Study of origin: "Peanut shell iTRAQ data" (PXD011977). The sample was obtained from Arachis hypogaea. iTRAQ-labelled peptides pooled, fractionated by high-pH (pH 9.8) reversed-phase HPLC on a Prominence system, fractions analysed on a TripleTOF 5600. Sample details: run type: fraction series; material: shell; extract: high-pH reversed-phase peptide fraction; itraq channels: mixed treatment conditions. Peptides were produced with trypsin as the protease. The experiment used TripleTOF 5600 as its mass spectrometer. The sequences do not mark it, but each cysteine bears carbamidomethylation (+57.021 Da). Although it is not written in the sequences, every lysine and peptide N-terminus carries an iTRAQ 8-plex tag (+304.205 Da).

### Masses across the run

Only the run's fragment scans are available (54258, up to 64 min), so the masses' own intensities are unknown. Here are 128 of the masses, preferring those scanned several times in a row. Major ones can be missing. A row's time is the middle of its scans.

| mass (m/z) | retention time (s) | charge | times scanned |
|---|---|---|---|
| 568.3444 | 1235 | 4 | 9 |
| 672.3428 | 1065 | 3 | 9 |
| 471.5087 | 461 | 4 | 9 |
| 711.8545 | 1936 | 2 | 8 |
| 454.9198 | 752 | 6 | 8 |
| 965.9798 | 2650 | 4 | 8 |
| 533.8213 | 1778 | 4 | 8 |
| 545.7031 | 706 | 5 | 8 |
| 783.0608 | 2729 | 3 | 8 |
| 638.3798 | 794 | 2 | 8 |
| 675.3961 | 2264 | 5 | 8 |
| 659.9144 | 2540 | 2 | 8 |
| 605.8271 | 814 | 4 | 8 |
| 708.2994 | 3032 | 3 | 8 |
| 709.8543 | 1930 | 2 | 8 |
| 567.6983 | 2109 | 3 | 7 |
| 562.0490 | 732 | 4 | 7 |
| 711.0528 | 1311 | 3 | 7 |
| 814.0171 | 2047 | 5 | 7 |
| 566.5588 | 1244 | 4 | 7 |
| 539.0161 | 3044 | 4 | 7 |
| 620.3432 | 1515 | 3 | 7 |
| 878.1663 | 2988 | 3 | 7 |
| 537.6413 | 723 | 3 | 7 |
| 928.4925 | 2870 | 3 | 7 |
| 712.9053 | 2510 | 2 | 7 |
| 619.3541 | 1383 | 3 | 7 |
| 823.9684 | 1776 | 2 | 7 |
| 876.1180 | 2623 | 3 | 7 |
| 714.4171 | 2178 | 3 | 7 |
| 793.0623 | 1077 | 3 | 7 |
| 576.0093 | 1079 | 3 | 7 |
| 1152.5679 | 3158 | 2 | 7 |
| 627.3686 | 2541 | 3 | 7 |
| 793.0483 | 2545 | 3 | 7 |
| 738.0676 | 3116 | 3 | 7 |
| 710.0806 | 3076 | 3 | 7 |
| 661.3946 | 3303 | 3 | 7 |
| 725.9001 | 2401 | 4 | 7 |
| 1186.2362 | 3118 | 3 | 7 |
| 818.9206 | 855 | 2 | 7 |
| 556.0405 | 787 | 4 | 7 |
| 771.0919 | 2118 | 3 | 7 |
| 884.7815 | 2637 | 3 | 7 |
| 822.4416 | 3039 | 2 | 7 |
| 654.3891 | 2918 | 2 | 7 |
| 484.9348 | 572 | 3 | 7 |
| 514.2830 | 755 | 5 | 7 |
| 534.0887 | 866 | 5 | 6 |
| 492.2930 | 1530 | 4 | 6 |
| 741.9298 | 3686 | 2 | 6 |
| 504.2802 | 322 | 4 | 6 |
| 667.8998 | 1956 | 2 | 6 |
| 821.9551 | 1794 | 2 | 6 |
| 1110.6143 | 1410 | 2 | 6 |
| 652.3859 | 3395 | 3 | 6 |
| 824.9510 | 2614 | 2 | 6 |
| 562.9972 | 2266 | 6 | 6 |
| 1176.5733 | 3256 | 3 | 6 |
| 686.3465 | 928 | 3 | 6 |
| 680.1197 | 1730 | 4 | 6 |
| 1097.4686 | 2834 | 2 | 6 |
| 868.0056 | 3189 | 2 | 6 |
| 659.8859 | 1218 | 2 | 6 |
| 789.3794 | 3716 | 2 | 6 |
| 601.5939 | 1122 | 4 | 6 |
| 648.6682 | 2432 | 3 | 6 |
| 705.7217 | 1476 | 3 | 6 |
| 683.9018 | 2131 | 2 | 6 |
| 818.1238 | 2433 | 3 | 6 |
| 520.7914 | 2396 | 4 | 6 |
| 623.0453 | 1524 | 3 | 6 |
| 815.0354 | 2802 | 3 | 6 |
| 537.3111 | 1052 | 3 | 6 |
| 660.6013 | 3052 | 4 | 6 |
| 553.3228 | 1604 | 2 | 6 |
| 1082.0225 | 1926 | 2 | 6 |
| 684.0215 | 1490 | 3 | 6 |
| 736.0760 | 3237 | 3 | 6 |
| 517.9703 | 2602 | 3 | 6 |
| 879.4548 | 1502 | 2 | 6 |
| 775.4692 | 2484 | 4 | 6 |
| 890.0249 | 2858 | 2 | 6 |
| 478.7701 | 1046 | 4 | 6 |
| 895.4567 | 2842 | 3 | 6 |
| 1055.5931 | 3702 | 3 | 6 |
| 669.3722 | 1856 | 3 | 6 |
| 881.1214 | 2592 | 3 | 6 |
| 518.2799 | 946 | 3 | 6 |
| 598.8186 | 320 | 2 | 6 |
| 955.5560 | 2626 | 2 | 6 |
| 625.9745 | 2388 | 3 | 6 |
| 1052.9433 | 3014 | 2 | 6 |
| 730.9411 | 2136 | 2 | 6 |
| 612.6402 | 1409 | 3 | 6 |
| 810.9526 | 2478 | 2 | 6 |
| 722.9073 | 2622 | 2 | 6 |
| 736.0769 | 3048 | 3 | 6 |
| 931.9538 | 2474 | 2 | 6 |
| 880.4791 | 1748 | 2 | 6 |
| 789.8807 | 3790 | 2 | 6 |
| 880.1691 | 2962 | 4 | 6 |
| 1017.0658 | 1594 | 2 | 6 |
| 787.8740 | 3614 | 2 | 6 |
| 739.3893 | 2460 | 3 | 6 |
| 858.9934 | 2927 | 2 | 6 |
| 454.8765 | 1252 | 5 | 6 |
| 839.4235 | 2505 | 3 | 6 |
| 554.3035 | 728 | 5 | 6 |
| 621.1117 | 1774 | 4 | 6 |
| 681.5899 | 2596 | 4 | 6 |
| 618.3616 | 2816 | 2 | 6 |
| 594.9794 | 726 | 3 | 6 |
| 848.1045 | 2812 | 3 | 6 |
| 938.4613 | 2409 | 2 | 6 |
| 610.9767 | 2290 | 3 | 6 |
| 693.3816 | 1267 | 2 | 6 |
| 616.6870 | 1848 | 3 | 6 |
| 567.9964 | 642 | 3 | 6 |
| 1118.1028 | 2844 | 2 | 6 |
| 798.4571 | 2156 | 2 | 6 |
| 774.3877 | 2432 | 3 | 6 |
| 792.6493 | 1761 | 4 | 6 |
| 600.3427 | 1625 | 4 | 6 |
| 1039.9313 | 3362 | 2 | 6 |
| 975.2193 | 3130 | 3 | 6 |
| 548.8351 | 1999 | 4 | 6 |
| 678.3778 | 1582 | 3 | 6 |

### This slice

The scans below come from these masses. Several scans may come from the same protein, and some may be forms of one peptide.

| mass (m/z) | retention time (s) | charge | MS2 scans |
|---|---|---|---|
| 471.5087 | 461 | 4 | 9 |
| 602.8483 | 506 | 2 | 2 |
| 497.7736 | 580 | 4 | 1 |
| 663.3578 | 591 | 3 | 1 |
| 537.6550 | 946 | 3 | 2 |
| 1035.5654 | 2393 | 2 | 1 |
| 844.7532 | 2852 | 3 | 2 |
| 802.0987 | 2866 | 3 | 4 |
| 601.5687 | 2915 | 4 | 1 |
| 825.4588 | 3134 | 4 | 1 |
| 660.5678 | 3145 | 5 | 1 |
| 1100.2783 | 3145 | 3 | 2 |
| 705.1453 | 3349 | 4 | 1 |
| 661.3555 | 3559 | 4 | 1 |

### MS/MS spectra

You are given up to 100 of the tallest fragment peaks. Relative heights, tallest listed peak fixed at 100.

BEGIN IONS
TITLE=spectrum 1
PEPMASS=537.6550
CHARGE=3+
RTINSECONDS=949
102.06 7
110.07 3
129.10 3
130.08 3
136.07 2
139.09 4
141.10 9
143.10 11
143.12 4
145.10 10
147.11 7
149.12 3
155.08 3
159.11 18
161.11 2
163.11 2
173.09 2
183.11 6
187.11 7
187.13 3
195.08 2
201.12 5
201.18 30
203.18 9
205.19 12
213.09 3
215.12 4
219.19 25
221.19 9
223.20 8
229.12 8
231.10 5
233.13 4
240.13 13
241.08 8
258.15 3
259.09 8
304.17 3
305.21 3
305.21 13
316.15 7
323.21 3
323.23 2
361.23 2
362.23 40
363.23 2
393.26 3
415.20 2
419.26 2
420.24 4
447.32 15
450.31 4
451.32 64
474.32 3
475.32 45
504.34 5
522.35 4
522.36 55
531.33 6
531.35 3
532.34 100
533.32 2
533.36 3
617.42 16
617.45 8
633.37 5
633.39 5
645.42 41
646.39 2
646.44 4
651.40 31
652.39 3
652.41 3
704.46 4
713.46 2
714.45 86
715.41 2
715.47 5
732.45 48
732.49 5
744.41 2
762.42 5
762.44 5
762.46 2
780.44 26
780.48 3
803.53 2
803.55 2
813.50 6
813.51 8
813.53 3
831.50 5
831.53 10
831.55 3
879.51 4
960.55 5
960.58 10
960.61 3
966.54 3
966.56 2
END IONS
Best match: GLGISVEEAK
Match probability: 99%
Annotated peaks: 102.06 (imm(E)) | 159.11 (internal-SV-CO) | 183.11 (internal-IS-H2O) | 187.11 (internal-SV) | 201.12 (internal-IS) | 229.12 (internal-VE) | 231.10 (internal-EE-CO) | 240.13 (internal-GIS-H2O) | 241.08 (internal-EE-H2O) | 258.15 (internal-GIS) | 259.09 (internal-EE) | 305.21 (whole tag) | 316.15 (internal-SVE) | 362.23 (b1+) | 447.32 (a2+) | 451.32 (y1+) | 475.32 (b2+) | 504.34 (a3+) | 522.36 (y2+) | 532.34 (b3+) | 617.42 (a4+) | 633.39 (y3-H2O+) | 645.42 (b4+) | 651.40 (y3+) | 704.46 (a5+) | 714.45 (b5-H2O+) | 732.45 (b5+) | 780.44 (y4+) | 803.53 (a6+) | 813.51 (b6-H2O+) | 831.53 (b6+) | 879.51 (y5+) | 966.54 (y6+)

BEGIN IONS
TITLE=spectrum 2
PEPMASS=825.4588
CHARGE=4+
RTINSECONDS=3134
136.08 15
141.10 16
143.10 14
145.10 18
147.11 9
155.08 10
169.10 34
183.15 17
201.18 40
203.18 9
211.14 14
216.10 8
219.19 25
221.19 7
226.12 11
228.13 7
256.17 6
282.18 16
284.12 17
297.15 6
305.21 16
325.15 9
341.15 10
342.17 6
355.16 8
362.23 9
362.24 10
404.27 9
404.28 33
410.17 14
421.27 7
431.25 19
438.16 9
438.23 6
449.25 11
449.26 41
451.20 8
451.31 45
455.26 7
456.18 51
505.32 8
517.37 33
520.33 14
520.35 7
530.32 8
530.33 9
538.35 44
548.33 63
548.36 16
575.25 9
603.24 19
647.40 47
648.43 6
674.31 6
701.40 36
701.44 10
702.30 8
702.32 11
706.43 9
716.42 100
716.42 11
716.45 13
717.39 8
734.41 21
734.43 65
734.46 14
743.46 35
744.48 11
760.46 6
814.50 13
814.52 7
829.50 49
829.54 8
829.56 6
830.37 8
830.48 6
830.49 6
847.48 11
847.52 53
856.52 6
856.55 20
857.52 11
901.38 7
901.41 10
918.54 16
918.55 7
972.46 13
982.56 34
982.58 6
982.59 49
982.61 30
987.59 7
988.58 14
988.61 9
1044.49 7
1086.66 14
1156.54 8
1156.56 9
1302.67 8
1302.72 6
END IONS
Best match: GSVVSIPGEGDFVQAAALVSQPALYSK
Match probability: 90%
Annotated peaks: 136.08 (imm(Y)) | 282.18 (internal-PAL) | 284.12 (internal-PGE) | 297.15 (internal-QPA) | 305.21 (whole tag) | 342.17 (internal-QAAA) | 362.24 (b1+) | 421.27 (a2+) | 431.25 (b2-H2O+) | 449.26 (b2+) | 451.31 (y1+) | 520.33 (a3+) | 530.33 (b3-H2O+) | 538.35 (y2+) | 548.33 (b3+) | 647.40 (b4+) | 701.40 (y3+) | 706.43 (a5+) | 716.42 (b5-H2O+) | 734.43 (b5+) | 814.50 (y4+) | 829.50 (b6-H2O+) | 847.52 (b6+) | 982.59 (y6+) | 1302.67 (b11+)

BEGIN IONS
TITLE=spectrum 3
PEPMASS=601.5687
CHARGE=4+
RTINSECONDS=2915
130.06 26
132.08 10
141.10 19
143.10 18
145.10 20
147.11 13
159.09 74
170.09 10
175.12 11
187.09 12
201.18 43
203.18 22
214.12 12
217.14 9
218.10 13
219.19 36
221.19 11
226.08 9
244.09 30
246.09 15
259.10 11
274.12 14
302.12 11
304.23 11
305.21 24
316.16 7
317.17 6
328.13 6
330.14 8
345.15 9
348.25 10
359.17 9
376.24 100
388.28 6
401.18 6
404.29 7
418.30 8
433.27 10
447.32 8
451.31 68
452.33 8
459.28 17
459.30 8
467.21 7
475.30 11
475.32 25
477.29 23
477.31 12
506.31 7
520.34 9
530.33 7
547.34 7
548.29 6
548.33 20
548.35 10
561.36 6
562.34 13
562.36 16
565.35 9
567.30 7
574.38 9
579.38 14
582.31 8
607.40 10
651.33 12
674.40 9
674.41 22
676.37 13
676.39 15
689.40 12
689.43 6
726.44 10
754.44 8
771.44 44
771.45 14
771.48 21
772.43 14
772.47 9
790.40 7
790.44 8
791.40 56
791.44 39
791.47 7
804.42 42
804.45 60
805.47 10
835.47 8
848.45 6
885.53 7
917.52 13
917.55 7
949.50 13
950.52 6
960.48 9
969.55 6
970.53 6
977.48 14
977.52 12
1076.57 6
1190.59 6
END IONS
Best match: ATAQDWVNMINEFQK
Match probability: 99%
Annotated peaks: 159.09 (imm(W)) | 305.21 (whole tag) | 345.15 (internal-VNM) | 348.25 (a1+) | 376.24 (b1+) | 401.18 (internal-DWV) | 451.31 (y1+) | 459.28 (b2-H2O+) | 477.29 (b2+) | 520.34 (a3+) | 530.33 (b3-H2O+) | 548.33 (b3+) | 561.36 (y2-H2O+) | 562.34 (y2-NH3+) | 579.38 (y2+) | 676.39 (b4+) | 726.44 (y3+) | 791.40 (b5+) | 960.48 (b6-NH3+) | 969.55 (y5+) | 977.48 (b6+) | 1076.57 (b7+) | 1190.59 (b8+)
Likely also present: AVVDDILPPAFLAR/3 at m/z 601.02, with 175.12 (y1+) | 574.38 (b3+) | 689.40 (b4+) | 771.44 (y7+) | 917.52 (b6+)

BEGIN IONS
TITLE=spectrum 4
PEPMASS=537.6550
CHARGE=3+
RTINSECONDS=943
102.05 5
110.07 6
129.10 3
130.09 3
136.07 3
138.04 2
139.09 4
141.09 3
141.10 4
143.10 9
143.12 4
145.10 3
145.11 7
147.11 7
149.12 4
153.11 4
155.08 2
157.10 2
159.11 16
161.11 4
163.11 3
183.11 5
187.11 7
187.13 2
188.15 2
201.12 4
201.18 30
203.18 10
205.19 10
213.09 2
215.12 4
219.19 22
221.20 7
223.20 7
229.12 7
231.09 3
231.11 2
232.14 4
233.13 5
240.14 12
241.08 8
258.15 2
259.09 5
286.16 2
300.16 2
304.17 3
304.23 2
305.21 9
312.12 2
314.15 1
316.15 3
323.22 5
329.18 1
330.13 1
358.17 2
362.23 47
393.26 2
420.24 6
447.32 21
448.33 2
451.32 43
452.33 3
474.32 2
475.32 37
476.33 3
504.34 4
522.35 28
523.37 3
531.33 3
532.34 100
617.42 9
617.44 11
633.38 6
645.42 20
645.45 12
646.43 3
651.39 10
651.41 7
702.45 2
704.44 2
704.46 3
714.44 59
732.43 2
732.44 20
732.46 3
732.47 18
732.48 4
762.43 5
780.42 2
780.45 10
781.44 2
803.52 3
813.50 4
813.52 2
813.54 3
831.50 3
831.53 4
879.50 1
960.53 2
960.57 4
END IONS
The same precursor as scan 1 and at about the same time. Recurring here: scan 1's b4+, b5+, b6+, y1+, y2+, y3+, y4+ and y5+.
Best match: GLGISVEEAK
Match probability: 99%
Annotated peaks: 102.05 (imm(E)) | 159.11 (internal-SV-CO) | 183.11 (internal-IS-H2O) | 187.11 (internal-SV) | 201.12 (internal-IS) | 229.12 (internal-VE) | 231.09 (internal-EE-CO) | 240.14 (internal-GIS-H2O) | 241.08 (internal-EE-H2O) | 258.15 (internal-GIS) | 259.09 (internal-EE) | 305.21 (whole tag) | 316.15 (internal-SVE) | 362.23 (b1+) | 447.32 (a2+) | 451.32 (y1+) | 475.32 (b2+) | 504.34 (a3+) | 522.35 (y2+) | 532.34 (b3+) | 633.38 (y3-H2O+) | 645.42 (b4+) | 651.39 (y3+) | 704.46 (a5+) | 714.44 (b5-H2O+) | 732.46 (b5+) | 762.43 (y4-H2O+) | 780.45 (y4+) | 813.52 (b6-H2O+) | 831.53 (b6+) | 879.50 (y5+) | 960.57 (b7+)

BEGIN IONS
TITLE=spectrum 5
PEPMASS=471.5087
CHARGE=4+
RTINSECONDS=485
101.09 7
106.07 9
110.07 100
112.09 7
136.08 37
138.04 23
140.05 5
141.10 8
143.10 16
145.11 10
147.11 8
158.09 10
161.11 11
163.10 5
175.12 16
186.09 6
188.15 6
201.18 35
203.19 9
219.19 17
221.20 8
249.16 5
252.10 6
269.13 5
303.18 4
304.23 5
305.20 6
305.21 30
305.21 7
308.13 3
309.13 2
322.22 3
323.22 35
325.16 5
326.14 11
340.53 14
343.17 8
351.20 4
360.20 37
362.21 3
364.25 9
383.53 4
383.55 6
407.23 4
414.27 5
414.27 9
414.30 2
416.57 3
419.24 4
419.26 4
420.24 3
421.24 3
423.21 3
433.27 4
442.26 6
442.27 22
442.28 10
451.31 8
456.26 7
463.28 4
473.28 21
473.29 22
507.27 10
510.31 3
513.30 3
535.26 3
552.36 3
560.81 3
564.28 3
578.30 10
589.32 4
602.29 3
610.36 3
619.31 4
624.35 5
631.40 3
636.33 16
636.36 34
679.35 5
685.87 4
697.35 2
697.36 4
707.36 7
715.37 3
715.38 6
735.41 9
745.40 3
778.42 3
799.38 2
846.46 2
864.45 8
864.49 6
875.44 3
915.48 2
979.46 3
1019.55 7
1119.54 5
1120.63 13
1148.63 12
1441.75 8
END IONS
Best match: unidentified

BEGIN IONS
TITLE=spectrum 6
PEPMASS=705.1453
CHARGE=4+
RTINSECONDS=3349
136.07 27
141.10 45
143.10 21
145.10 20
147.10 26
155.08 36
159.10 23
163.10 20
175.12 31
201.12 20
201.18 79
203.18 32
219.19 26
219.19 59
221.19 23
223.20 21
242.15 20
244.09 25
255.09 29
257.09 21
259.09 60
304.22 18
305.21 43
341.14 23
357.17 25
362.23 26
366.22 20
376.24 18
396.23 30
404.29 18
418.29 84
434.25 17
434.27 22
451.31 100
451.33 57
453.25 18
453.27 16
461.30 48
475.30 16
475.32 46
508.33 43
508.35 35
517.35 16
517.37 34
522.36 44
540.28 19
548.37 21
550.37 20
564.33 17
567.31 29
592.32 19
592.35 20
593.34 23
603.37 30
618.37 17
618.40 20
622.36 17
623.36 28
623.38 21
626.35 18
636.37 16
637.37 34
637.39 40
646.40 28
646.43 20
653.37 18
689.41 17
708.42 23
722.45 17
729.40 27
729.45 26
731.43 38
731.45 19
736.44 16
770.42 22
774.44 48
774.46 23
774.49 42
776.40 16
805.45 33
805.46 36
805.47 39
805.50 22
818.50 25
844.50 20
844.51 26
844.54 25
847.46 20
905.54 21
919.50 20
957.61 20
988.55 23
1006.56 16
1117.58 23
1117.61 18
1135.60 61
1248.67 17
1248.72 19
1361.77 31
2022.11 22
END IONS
Best match: IVEQMTEIIPGLQGSLPANAK
Match probability: 90%
Annotated peaks: 305.21 (whole tag) | 418.29 (b1+) | 517.37 (b2+) | 522.36 (y2+) | 646.40 (b3+) | 774.46 (b4+) | 988.55 (b6-H2O+) | 1006.56 (b6+) | 1117.58 (b7-H2O+) | 1135.60 (b7+) | 1248.67 (b8+) | 1361.77 (b9+)

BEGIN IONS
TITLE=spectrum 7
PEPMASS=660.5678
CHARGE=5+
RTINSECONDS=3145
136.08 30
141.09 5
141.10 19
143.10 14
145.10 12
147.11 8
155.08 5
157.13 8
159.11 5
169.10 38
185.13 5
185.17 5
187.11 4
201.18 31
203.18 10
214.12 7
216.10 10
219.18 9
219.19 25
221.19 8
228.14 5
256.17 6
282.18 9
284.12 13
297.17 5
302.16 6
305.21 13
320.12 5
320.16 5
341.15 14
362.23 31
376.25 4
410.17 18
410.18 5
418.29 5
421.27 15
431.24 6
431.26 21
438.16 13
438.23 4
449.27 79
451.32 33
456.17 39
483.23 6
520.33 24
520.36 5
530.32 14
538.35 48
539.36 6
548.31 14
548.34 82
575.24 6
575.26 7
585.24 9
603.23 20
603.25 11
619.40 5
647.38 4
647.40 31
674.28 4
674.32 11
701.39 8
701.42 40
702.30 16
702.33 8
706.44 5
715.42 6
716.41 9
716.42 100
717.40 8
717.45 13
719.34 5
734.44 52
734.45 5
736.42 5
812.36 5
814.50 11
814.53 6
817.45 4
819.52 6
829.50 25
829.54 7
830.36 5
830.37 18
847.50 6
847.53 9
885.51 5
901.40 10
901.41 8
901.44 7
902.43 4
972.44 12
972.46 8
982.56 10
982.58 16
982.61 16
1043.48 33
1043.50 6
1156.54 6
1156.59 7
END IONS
Same neutral mass as scan 2, at another charge and at about the same time. Recurring here: scan 2's b4+, b5+, b6+, y1+, y2+, y3+, y4+ and y6+.
Best match: GSVVSIPGEGDFVQAAALVSQPALYSK
Match probability: 90%
Annotated peaks: 136.08 (imm(Y)) | 141.10 (internal-PA-CO) | 157.13 (internal-AL-CO) | 169.10 (internal-PA) | 185.13 (internal-AL) | 187.11 (internal-SV) | 214.12 (internal-AAA) | 216.10 (internal-SQ) | 228.14 (internal-VQ) | 256.17 (internal-AAL) | 282.18 (internal-PAL) | 284.12 (internal-PGE) | 305.21 (whole tag) | 320.12 (internal-GDF) | 362.23 (b1+) | 421.27 (a2+) | 431.26 (b2-H2O+) | 449.27 (b2+) | 451.32 (y1+) | 456.17 (internal-PGEGD) | 520.33 (a3+) | 530.32 (b3-H2O+) | 538.35 (y2+) | 548.34 (b3+) | 619.40 (a4+) | 647.40 (b4+) | 701.42 (y3+) | 706.44 (a5+) | 716.42 (b5-H2O+) | 734.44 (b5+) | 814.50 (y4+) | 819.52 (a6+) | 829.50 (b6-H2O+) | 847.53 (b6+) | 982.58 (y6+)

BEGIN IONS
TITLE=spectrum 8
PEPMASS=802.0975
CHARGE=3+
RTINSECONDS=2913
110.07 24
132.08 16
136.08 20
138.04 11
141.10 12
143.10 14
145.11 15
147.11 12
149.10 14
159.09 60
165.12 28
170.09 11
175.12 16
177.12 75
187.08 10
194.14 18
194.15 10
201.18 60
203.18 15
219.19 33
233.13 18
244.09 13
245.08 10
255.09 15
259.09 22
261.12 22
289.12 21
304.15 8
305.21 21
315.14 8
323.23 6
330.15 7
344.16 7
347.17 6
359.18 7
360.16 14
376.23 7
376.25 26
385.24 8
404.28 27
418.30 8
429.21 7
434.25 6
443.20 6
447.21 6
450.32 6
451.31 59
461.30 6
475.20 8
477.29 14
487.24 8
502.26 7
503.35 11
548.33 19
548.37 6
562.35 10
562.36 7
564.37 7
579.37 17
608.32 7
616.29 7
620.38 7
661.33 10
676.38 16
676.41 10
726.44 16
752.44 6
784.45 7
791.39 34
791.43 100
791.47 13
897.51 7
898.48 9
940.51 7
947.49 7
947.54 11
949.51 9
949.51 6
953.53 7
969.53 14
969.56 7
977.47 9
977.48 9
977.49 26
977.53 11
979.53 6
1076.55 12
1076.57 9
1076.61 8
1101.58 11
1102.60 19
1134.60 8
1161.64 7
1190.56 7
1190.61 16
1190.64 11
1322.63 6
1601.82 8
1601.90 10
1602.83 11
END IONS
Best match: ATAQDWVNMINEFQK isolated at M+1
Match probability: 98%
Annotated peaks: 159.09 (imm(W)) | 305.21 (whole tag) | 376.25 (b1+) | 451.31 (y1+) | 477.29 (b2+) | 548.33 (b3+) | 562.35 (y2-NH3+) | 579.37 (y2+) | 676.38 (b4+) | 726.44 (y3+) | 791.43 (b5+) | 969.53 (y5+) | 977.49 (b6+) | 1076.57 (b7+) | 1190.61 (b8+)

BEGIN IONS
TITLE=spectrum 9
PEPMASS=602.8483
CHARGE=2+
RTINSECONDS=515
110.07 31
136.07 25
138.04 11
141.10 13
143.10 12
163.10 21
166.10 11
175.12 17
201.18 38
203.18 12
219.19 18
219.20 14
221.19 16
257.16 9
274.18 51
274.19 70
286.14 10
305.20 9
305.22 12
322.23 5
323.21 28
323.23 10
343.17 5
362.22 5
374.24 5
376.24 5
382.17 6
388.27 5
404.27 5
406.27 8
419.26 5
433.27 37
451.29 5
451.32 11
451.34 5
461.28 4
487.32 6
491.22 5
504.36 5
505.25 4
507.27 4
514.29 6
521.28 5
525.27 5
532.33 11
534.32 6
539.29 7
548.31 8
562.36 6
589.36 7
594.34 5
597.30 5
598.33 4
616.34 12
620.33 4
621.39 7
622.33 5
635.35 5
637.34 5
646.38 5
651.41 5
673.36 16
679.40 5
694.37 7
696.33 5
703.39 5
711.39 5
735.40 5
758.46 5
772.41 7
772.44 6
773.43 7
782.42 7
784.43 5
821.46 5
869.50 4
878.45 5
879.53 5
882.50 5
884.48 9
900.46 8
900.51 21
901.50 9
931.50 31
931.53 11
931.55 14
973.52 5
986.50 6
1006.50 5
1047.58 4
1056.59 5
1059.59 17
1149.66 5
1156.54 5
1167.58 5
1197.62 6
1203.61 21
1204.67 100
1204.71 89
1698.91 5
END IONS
Best match: QVGGGIDVR
Match probability: 90%
Annotated peaks: 175.12 (y1+) | 257.16 (y2-NH3+) | 433.27 (b1+) | 532.33 (b2+) | 589.36 (b3+) | 594.34 (precursor-NH3++) | 598.33 (y6-H2O+) | 616.34 (y6+) | 646.38 (b4+) | 673.36 (y7+) | 772.44 (y8+) | 931.50 (b7+)

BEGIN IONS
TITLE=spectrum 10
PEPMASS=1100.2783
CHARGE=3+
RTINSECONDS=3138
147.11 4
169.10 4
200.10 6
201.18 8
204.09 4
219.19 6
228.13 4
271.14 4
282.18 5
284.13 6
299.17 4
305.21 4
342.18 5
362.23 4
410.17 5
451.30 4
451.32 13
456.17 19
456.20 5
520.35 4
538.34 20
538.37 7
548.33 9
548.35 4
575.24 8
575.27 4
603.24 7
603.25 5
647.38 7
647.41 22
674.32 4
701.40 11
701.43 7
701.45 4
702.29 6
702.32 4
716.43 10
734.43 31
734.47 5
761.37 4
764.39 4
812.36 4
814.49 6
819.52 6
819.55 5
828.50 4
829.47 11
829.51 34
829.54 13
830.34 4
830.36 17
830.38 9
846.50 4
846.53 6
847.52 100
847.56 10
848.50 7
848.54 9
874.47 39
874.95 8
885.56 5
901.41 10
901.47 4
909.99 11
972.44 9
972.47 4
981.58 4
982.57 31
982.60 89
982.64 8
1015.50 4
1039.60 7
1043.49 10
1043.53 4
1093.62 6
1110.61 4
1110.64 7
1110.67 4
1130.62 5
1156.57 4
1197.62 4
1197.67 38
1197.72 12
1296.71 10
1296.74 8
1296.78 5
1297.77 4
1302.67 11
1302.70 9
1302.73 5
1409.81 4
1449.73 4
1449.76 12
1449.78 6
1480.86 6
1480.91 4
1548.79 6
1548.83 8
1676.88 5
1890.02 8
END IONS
The same neutral mass as scan 2, in a different charge state and at about the same time. Shared peaks include that scan's b4+, b5+, b6+, b11+, y1+, y2+, y4+ and y6+.
Best match: GSVVSIPGEGDFVQAAALVSQPALYSK
Match probability: 99%
Annotated peaks: 169.10 (internal-PA) | 200.10 (internal-QA) | 228.13 (internal-VQ) | 271.14 (internal-QAA) | 282.18 (internal-PAL) | 299.17 (internal-VQA) | 305.21 (whole tag) | 342.18 (internal-QAAA) | 362.23 (b1+) | 451.32 (y1+) | 456.17 (internal-PGEGD) | 520.35 (a3+) | 538.34 (y2+) | 548.33 (b3+) | 603.24 (internal-PGEGDF) | 647.41 (b4+) | 701.43 (y3+) | 716.43 (b5-H2O+) | 734.43 (b5+) | 814.49 (y4+) | 819.52 (a6+) | 829.51 (b6-H2O+) | 847.52 (b6+) | 982.60 (y6+) | 1093.62 (y7-NH3+) | 1110.64 (y7+) | 1130.62 (b9+) | 1197.67 (y8+) | 1296.74 (y9+) | 1302.70 (b11+) | 1409.81 (y10+) | 1449.76 (b12+) | 1480.86 (y11+) | 1548.83 (b13+) | 1676.88 (b14+) | 1890.02 (b17+)

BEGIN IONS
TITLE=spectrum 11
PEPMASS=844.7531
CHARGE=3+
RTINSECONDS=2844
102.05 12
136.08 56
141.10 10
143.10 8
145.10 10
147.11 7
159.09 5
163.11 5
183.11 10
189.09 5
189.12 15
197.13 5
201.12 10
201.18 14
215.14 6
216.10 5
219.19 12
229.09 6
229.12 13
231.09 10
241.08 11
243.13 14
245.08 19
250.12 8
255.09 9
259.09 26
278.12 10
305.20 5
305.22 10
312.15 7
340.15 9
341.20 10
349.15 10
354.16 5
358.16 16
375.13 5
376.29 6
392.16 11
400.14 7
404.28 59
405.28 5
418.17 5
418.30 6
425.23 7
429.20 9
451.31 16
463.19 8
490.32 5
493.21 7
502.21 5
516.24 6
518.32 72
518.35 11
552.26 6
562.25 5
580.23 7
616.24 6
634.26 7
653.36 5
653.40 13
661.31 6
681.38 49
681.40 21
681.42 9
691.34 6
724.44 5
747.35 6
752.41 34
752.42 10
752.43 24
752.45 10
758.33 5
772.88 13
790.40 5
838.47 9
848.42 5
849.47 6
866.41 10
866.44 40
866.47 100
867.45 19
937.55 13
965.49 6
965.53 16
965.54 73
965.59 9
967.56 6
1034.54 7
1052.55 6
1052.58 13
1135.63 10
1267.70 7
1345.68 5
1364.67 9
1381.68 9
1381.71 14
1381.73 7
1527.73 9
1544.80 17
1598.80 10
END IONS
Best match: VNYANVSTNNYALDEIEEVA
Match probability: 90%
Annotated peaks: 102.05 (imm(E)) | 136.08 (imm(Y)) | 189.12 (y2+) | 340.15 (internal-LDE-H2O) | 349.15 (internal-NYA) | 358.16 (internal-LDE) | 376.29 (a1+) | 404.28 (b1+) | 429.20 (y4-H2O+) | 463.19 (internal-NYAN) | 490.32 (a2+) | 518.32 (b2+) | 653.40 (a3+) | 681.38 (b3+) | 752.42 (b4+) | 838.47 (a5+) | 866.47 (b5+) | 937.55 (a6+) | 965.54 (b6+) | 1052.58 (b7+) | 1364.67 (b10-NH3+) | 1381.71 (b10+) | 1527.73 (b11-NH3+) | 1598.80 (b12-NH3+)

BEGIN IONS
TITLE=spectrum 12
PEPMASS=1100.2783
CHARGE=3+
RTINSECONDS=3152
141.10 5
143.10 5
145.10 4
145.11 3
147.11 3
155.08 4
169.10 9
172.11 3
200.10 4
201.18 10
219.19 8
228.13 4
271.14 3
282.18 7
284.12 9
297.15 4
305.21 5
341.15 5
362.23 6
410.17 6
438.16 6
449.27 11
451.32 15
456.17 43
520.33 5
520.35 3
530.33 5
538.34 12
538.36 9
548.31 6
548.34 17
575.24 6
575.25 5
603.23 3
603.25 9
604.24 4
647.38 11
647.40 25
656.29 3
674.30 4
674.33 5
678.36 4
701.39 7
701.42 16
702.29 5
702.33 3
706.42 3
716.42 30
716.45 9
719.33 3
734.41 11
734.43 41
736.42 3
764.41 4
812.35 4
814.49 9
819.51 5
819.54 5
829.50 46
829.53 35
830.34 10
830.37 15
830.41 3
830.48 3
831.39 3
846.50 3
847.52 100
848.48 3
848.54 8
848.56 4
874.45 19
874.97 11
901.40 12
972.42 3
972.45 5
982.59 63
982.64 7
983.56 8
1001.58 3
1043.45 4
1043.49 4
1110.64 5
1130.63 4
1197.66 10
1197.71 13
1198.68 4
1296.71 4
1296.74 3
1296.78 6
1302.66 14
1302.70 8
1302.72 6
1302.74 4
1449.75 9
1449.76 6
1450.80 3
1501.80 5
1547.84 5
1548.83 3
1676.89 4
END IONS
Same precursor as scan 10 and at about the same time. The peaks in common include that scan's y1+, y2+, y3+, y4+, y6+, y7+, y8+ and y9+.
Best match: GSVVSIPGEGDFVQAAALVSQPALYSK
Match probability: 99%
Annotated peaks: 141.10 (internal-PA-CO) | 155.08 (internal-PG) | 169.10 (internal-PA) | 228.13 (internal-VQ) | 271.14 (internal-QAA) | 282.18 (internal-PAL) | 284.12 (internal-PGE) | 297.15 (internal-QPA) | 341.15 (internal-PGEG) | 362.23 (b1+) | 449.27 (b2+) | 451.32 (y1+) | 456.17 (internal-PGEGD) | 520.33 (a3+) | 530.33 (b3-H2O+) | 538.34 (y2+) | 548.34 (b3+) | 647.40 (b4+) | 701.42 (y3+) | 716.42 (b5-H2O+) | 734.43 (b5+) | 814.49 (y4+) | 829.50 (b6-H2O+) | 847.52 (b6+) | 982.59 (y6+) | 1001.58 (b8+) | 1110.64 (y7+) | 1130.63 (b9+) | 1197.66 (y8+) | 1296.74 (y9+) | 1302.70 (b11+) | 1449.75 (b12+) | 1548.83 (b13+) | 1676.89 (b14+)

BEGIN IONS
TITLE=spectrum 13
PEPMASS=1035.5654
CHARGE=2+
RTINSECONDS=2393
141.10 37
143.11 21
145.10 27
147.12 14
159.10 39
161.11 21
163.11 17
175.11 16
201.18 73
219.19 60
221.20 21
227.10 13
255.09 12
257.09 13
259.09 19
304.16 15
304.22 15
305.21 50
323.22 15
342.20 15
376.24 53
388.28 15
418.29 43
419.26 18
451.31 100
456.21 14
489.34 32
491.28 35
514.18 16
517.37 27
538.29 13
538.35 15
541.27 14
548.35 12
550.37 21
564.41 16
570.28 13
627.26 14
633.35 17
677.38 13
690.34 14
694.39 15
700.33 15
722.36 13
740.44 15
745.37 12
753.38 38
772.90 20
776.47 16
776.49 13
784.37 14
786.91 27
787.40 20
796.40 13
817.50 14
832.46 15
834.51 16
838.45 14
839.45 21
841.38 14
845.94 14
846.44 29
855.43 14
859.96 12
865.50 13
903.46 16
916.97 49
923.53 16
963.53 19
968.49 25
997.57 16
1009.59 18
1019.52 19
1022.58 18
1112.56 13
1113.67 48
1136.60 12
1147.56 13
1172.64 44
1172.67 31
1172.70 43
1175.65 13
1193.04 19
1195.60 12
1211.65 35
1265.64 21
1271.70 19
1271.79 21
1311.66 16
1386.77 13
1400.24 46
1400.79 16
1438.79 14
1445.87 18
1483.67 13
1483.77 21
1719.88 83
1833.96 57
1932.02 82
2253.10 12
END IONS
Best match: unassigned

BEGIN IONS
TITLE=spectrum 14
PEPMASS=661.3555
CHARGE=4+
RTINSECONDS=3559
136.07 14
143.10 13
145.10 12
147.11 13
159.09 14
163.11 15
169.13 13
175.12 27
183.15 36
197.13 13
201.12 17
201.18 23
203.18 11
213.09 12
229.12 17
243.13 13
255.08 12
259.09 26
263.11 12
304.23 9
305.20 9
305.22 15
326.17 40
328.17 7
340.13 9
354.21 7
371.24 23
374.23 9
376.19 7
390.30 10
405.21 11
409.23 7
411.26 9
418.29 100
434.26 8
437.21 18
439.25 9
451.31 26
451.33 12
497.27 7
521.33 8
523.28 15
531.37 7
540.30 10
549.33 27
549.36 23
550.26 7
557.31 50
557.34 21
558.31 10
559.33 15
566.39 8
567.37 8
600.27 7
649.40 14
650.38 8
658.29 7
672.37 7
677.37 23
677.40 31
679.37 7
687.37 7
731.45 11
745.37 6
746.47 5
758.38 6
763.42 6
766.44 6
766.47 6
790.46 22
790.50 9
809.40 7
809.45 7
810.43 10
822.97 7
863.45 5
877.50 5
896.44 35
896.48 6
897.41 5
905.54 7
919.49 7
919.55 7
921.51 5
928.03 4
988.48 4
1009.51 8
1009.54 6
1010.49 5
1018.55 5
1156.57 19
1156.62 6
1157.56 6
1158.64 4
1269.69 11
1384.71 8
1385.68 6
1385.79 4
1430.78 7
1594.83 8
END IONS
Best match: LMQIEEPIDIFLSHDWPVR
Match probability: 99%
Annotated peaks: 159.09 (imm(W)) | 175.12 (y1+) | 326.17 (internal-PID) | 328.17 (y5-NH3++) | 354.21 (y3-NH3+) | 371.24 (y3+) | 376.19 (internal-DIF) | 390.30 (a1+) | 405.21 (y6++) | 418.29 (b1+) | 439.25 (internal-PIDI) | 540.30 (y4-NH3+) | 549.33 (b2+) | 557.31 (y4+) | 649.40 (a3+) | 677.40 (b3+) | 809.40 (y6+) | 896.44 (y7+) | 1009.51 (y8+) | 1156.57 (y9+) | 1269.69 (y10+) | 1384.71 (y11+) | 1594.83 (y13+)

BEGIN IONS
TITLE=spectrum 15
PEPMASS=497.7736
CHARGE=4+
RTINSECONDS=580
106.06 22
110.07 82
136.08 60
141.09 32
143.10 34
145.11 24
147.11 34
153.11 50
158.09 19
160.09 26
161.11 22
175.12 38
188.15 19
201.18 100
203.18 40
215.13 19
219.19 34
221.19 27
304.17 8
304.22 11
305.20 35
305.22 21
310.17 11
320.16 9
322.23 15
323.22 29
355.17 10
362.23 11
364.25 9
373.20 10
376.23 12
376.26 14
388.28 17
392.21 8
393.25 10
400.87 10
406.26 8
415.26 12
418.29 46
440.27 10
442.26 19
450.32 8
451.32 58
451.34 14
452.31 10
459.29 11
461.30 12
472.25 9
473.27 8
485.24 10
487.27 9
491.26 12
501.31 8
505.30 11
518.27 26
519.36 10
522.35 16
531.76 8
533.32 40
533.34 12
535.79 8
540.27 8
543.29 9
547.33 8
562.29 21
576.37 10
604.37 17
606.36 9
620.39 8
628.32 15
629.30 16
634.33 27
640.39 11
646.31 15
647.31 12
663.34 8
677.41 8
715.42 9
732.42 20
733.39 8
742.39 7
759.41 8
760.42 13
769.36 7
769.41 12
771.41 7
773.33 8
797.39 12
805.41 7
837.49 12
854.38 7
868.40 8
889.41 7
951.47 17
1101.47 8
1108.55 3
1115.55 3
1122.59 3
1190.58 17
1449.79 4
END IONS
Best match: AEEYHQQYLAK
Match probability: 99%
Annotated peaks: 110.07 (imm(H)) | 136.08 (imm(Y)) | 376.26 (b1+) | 451.32 (y1+) | 505.30 (b2+) | 522.35 (y2+) | 531.76 (b6++) | 634.33 (b3+) | 733.39 (y9-H2O++) | 742.39 (y9++) | 769.41 (a4+) | 797.39 (b4+) | 1190.58 (b7+)

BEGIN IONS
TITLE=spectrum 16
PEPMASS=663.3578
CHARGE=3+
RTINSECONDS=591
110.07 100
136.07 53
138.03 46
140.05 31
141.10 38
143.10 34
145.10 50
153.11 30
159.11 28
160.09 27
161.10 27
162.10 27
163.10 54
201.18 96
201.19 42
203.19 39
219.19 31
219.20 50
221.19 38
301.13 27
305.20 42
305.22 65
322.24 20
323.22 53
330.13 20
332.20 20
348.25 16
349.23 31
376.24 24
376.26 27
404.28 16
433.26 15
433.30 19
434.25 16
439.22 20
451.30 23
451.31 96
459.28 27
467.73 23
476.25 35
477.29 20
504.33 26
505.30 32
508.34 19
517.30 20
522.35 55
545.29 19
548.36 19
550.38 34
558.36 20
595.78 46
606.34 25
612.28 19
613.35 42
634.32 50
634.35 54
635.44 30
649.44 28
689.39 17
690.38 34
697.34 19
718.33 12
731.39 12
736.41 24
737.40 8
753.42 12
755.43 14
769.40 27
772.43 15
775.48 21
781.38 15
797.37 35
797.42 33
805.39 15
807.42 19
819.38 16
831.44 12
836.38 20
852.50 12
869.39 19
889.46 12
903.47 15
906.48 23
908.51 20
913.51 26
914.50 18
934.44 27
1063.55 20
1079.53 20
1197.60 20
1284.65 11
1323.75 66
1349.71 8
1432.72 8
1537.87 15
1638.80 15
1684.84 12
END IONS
Same neutral mass as scan 15, in a different charge state and at about the same time. Shared peaks include scan 15's b2+, y1+ and y2+.
Best match: AEEYHQQYLAK
Match probability: 90%
Annotated peaks: 110.07 (imm(H)) | 136.07 (imm(Y)) | 348.25 (a1+) | 451.31 (y1+) | 467.73 (b5++) | 505.30 (b2+) | 522.35 (y2+) | 595.78 (b7++) | 606.34 (a3+) | 635.44 (y3+) | 769.40 (b10++) | 934.44 (b5+)

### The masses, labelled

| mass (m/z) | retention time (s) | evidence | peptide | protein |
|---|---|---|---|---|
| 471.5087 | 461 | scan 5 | unknown | - |
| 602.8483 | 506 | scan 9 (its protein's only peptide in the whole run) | QVGGGIDVR | Heat shock 70 kDa protein 17 (A0A445DKT8) (rests on one peptide) |
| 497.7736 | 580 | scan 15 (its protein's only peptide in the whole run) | AEEYHQQYLAK | peptide-methionine (S)-S-oxide reductase (A0A444YF45) (rests on one peptide) |
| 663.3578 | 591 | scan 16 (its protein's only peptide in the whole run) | AEEYHQQYLAK | peptide-methionine (S)-S-oxide reductase (A0A444YF45) (rests on one peptide) |
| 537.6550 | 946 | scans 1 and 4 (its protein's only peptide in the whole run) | GLGISVEEAK | MORF/ORRM1/DAG-like MORF domain-containing protein (A0A445DK94) (rests on one peptide) |
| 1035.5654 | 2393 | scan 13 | unknown | - |
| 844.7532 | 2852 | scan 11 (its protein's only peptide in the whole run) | VNYANVSTNNYALDEIEEVA | Photosystem I reaction center subunit IV A (A0A445EE04) (rests on one peptide) |
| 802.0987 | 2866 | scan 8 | ATAQDWVNMINEFQK isolated at M+1 | Beta-glucosidase (A0A444ZDQ2) |
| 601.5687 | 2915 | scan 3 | ATAQDWVNMINEFQK | Beta-glucosidase (A0A444ZDQ2) |
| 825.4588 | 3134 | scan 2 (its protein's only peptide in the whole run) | GSVVSIPGEGDFVQAAALVSQPALYSK | Major facilitator superfamily (MFS) profile domain-containing protein (A0A445BRW9) (rests on one peptide) |
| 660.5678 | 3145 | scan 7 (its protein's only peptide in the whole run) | GSVVSIPGEGDFVQAAALVSQPALYSK | Major facilitator superfamily (MFS) profile domain-containing protein (A0A445BRW9) (rests on one peptide) |
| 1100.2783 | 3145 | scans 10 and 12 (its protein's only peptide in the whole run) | GSVVSIPGEGDFVQAAALVSQPALYSK | Major facilitator superfamily (MFS) profile domain-containing protein (A0A445BRW9) (rests on one peptide) |
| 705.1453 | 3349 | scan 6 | IVEQMTEIIPGLQGSLPANAK | Beta-glucosidase (A0A444ZDQ2) |
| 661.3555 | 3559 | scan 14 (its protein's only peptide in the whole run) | LMQIEEPIDIFLSHDWPVR | Lariat debranching enzyme C-terminal domain-containing protein (A0A444X624) (rests on one peptide) |

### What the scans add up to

- Scans 3, 6 and 8: 2 peptides of Beta-glucosidase (Ahy_B04g069840, A0A444ZDQ2). These scans cover residues 96-110 and 209-229 of its 692 residues.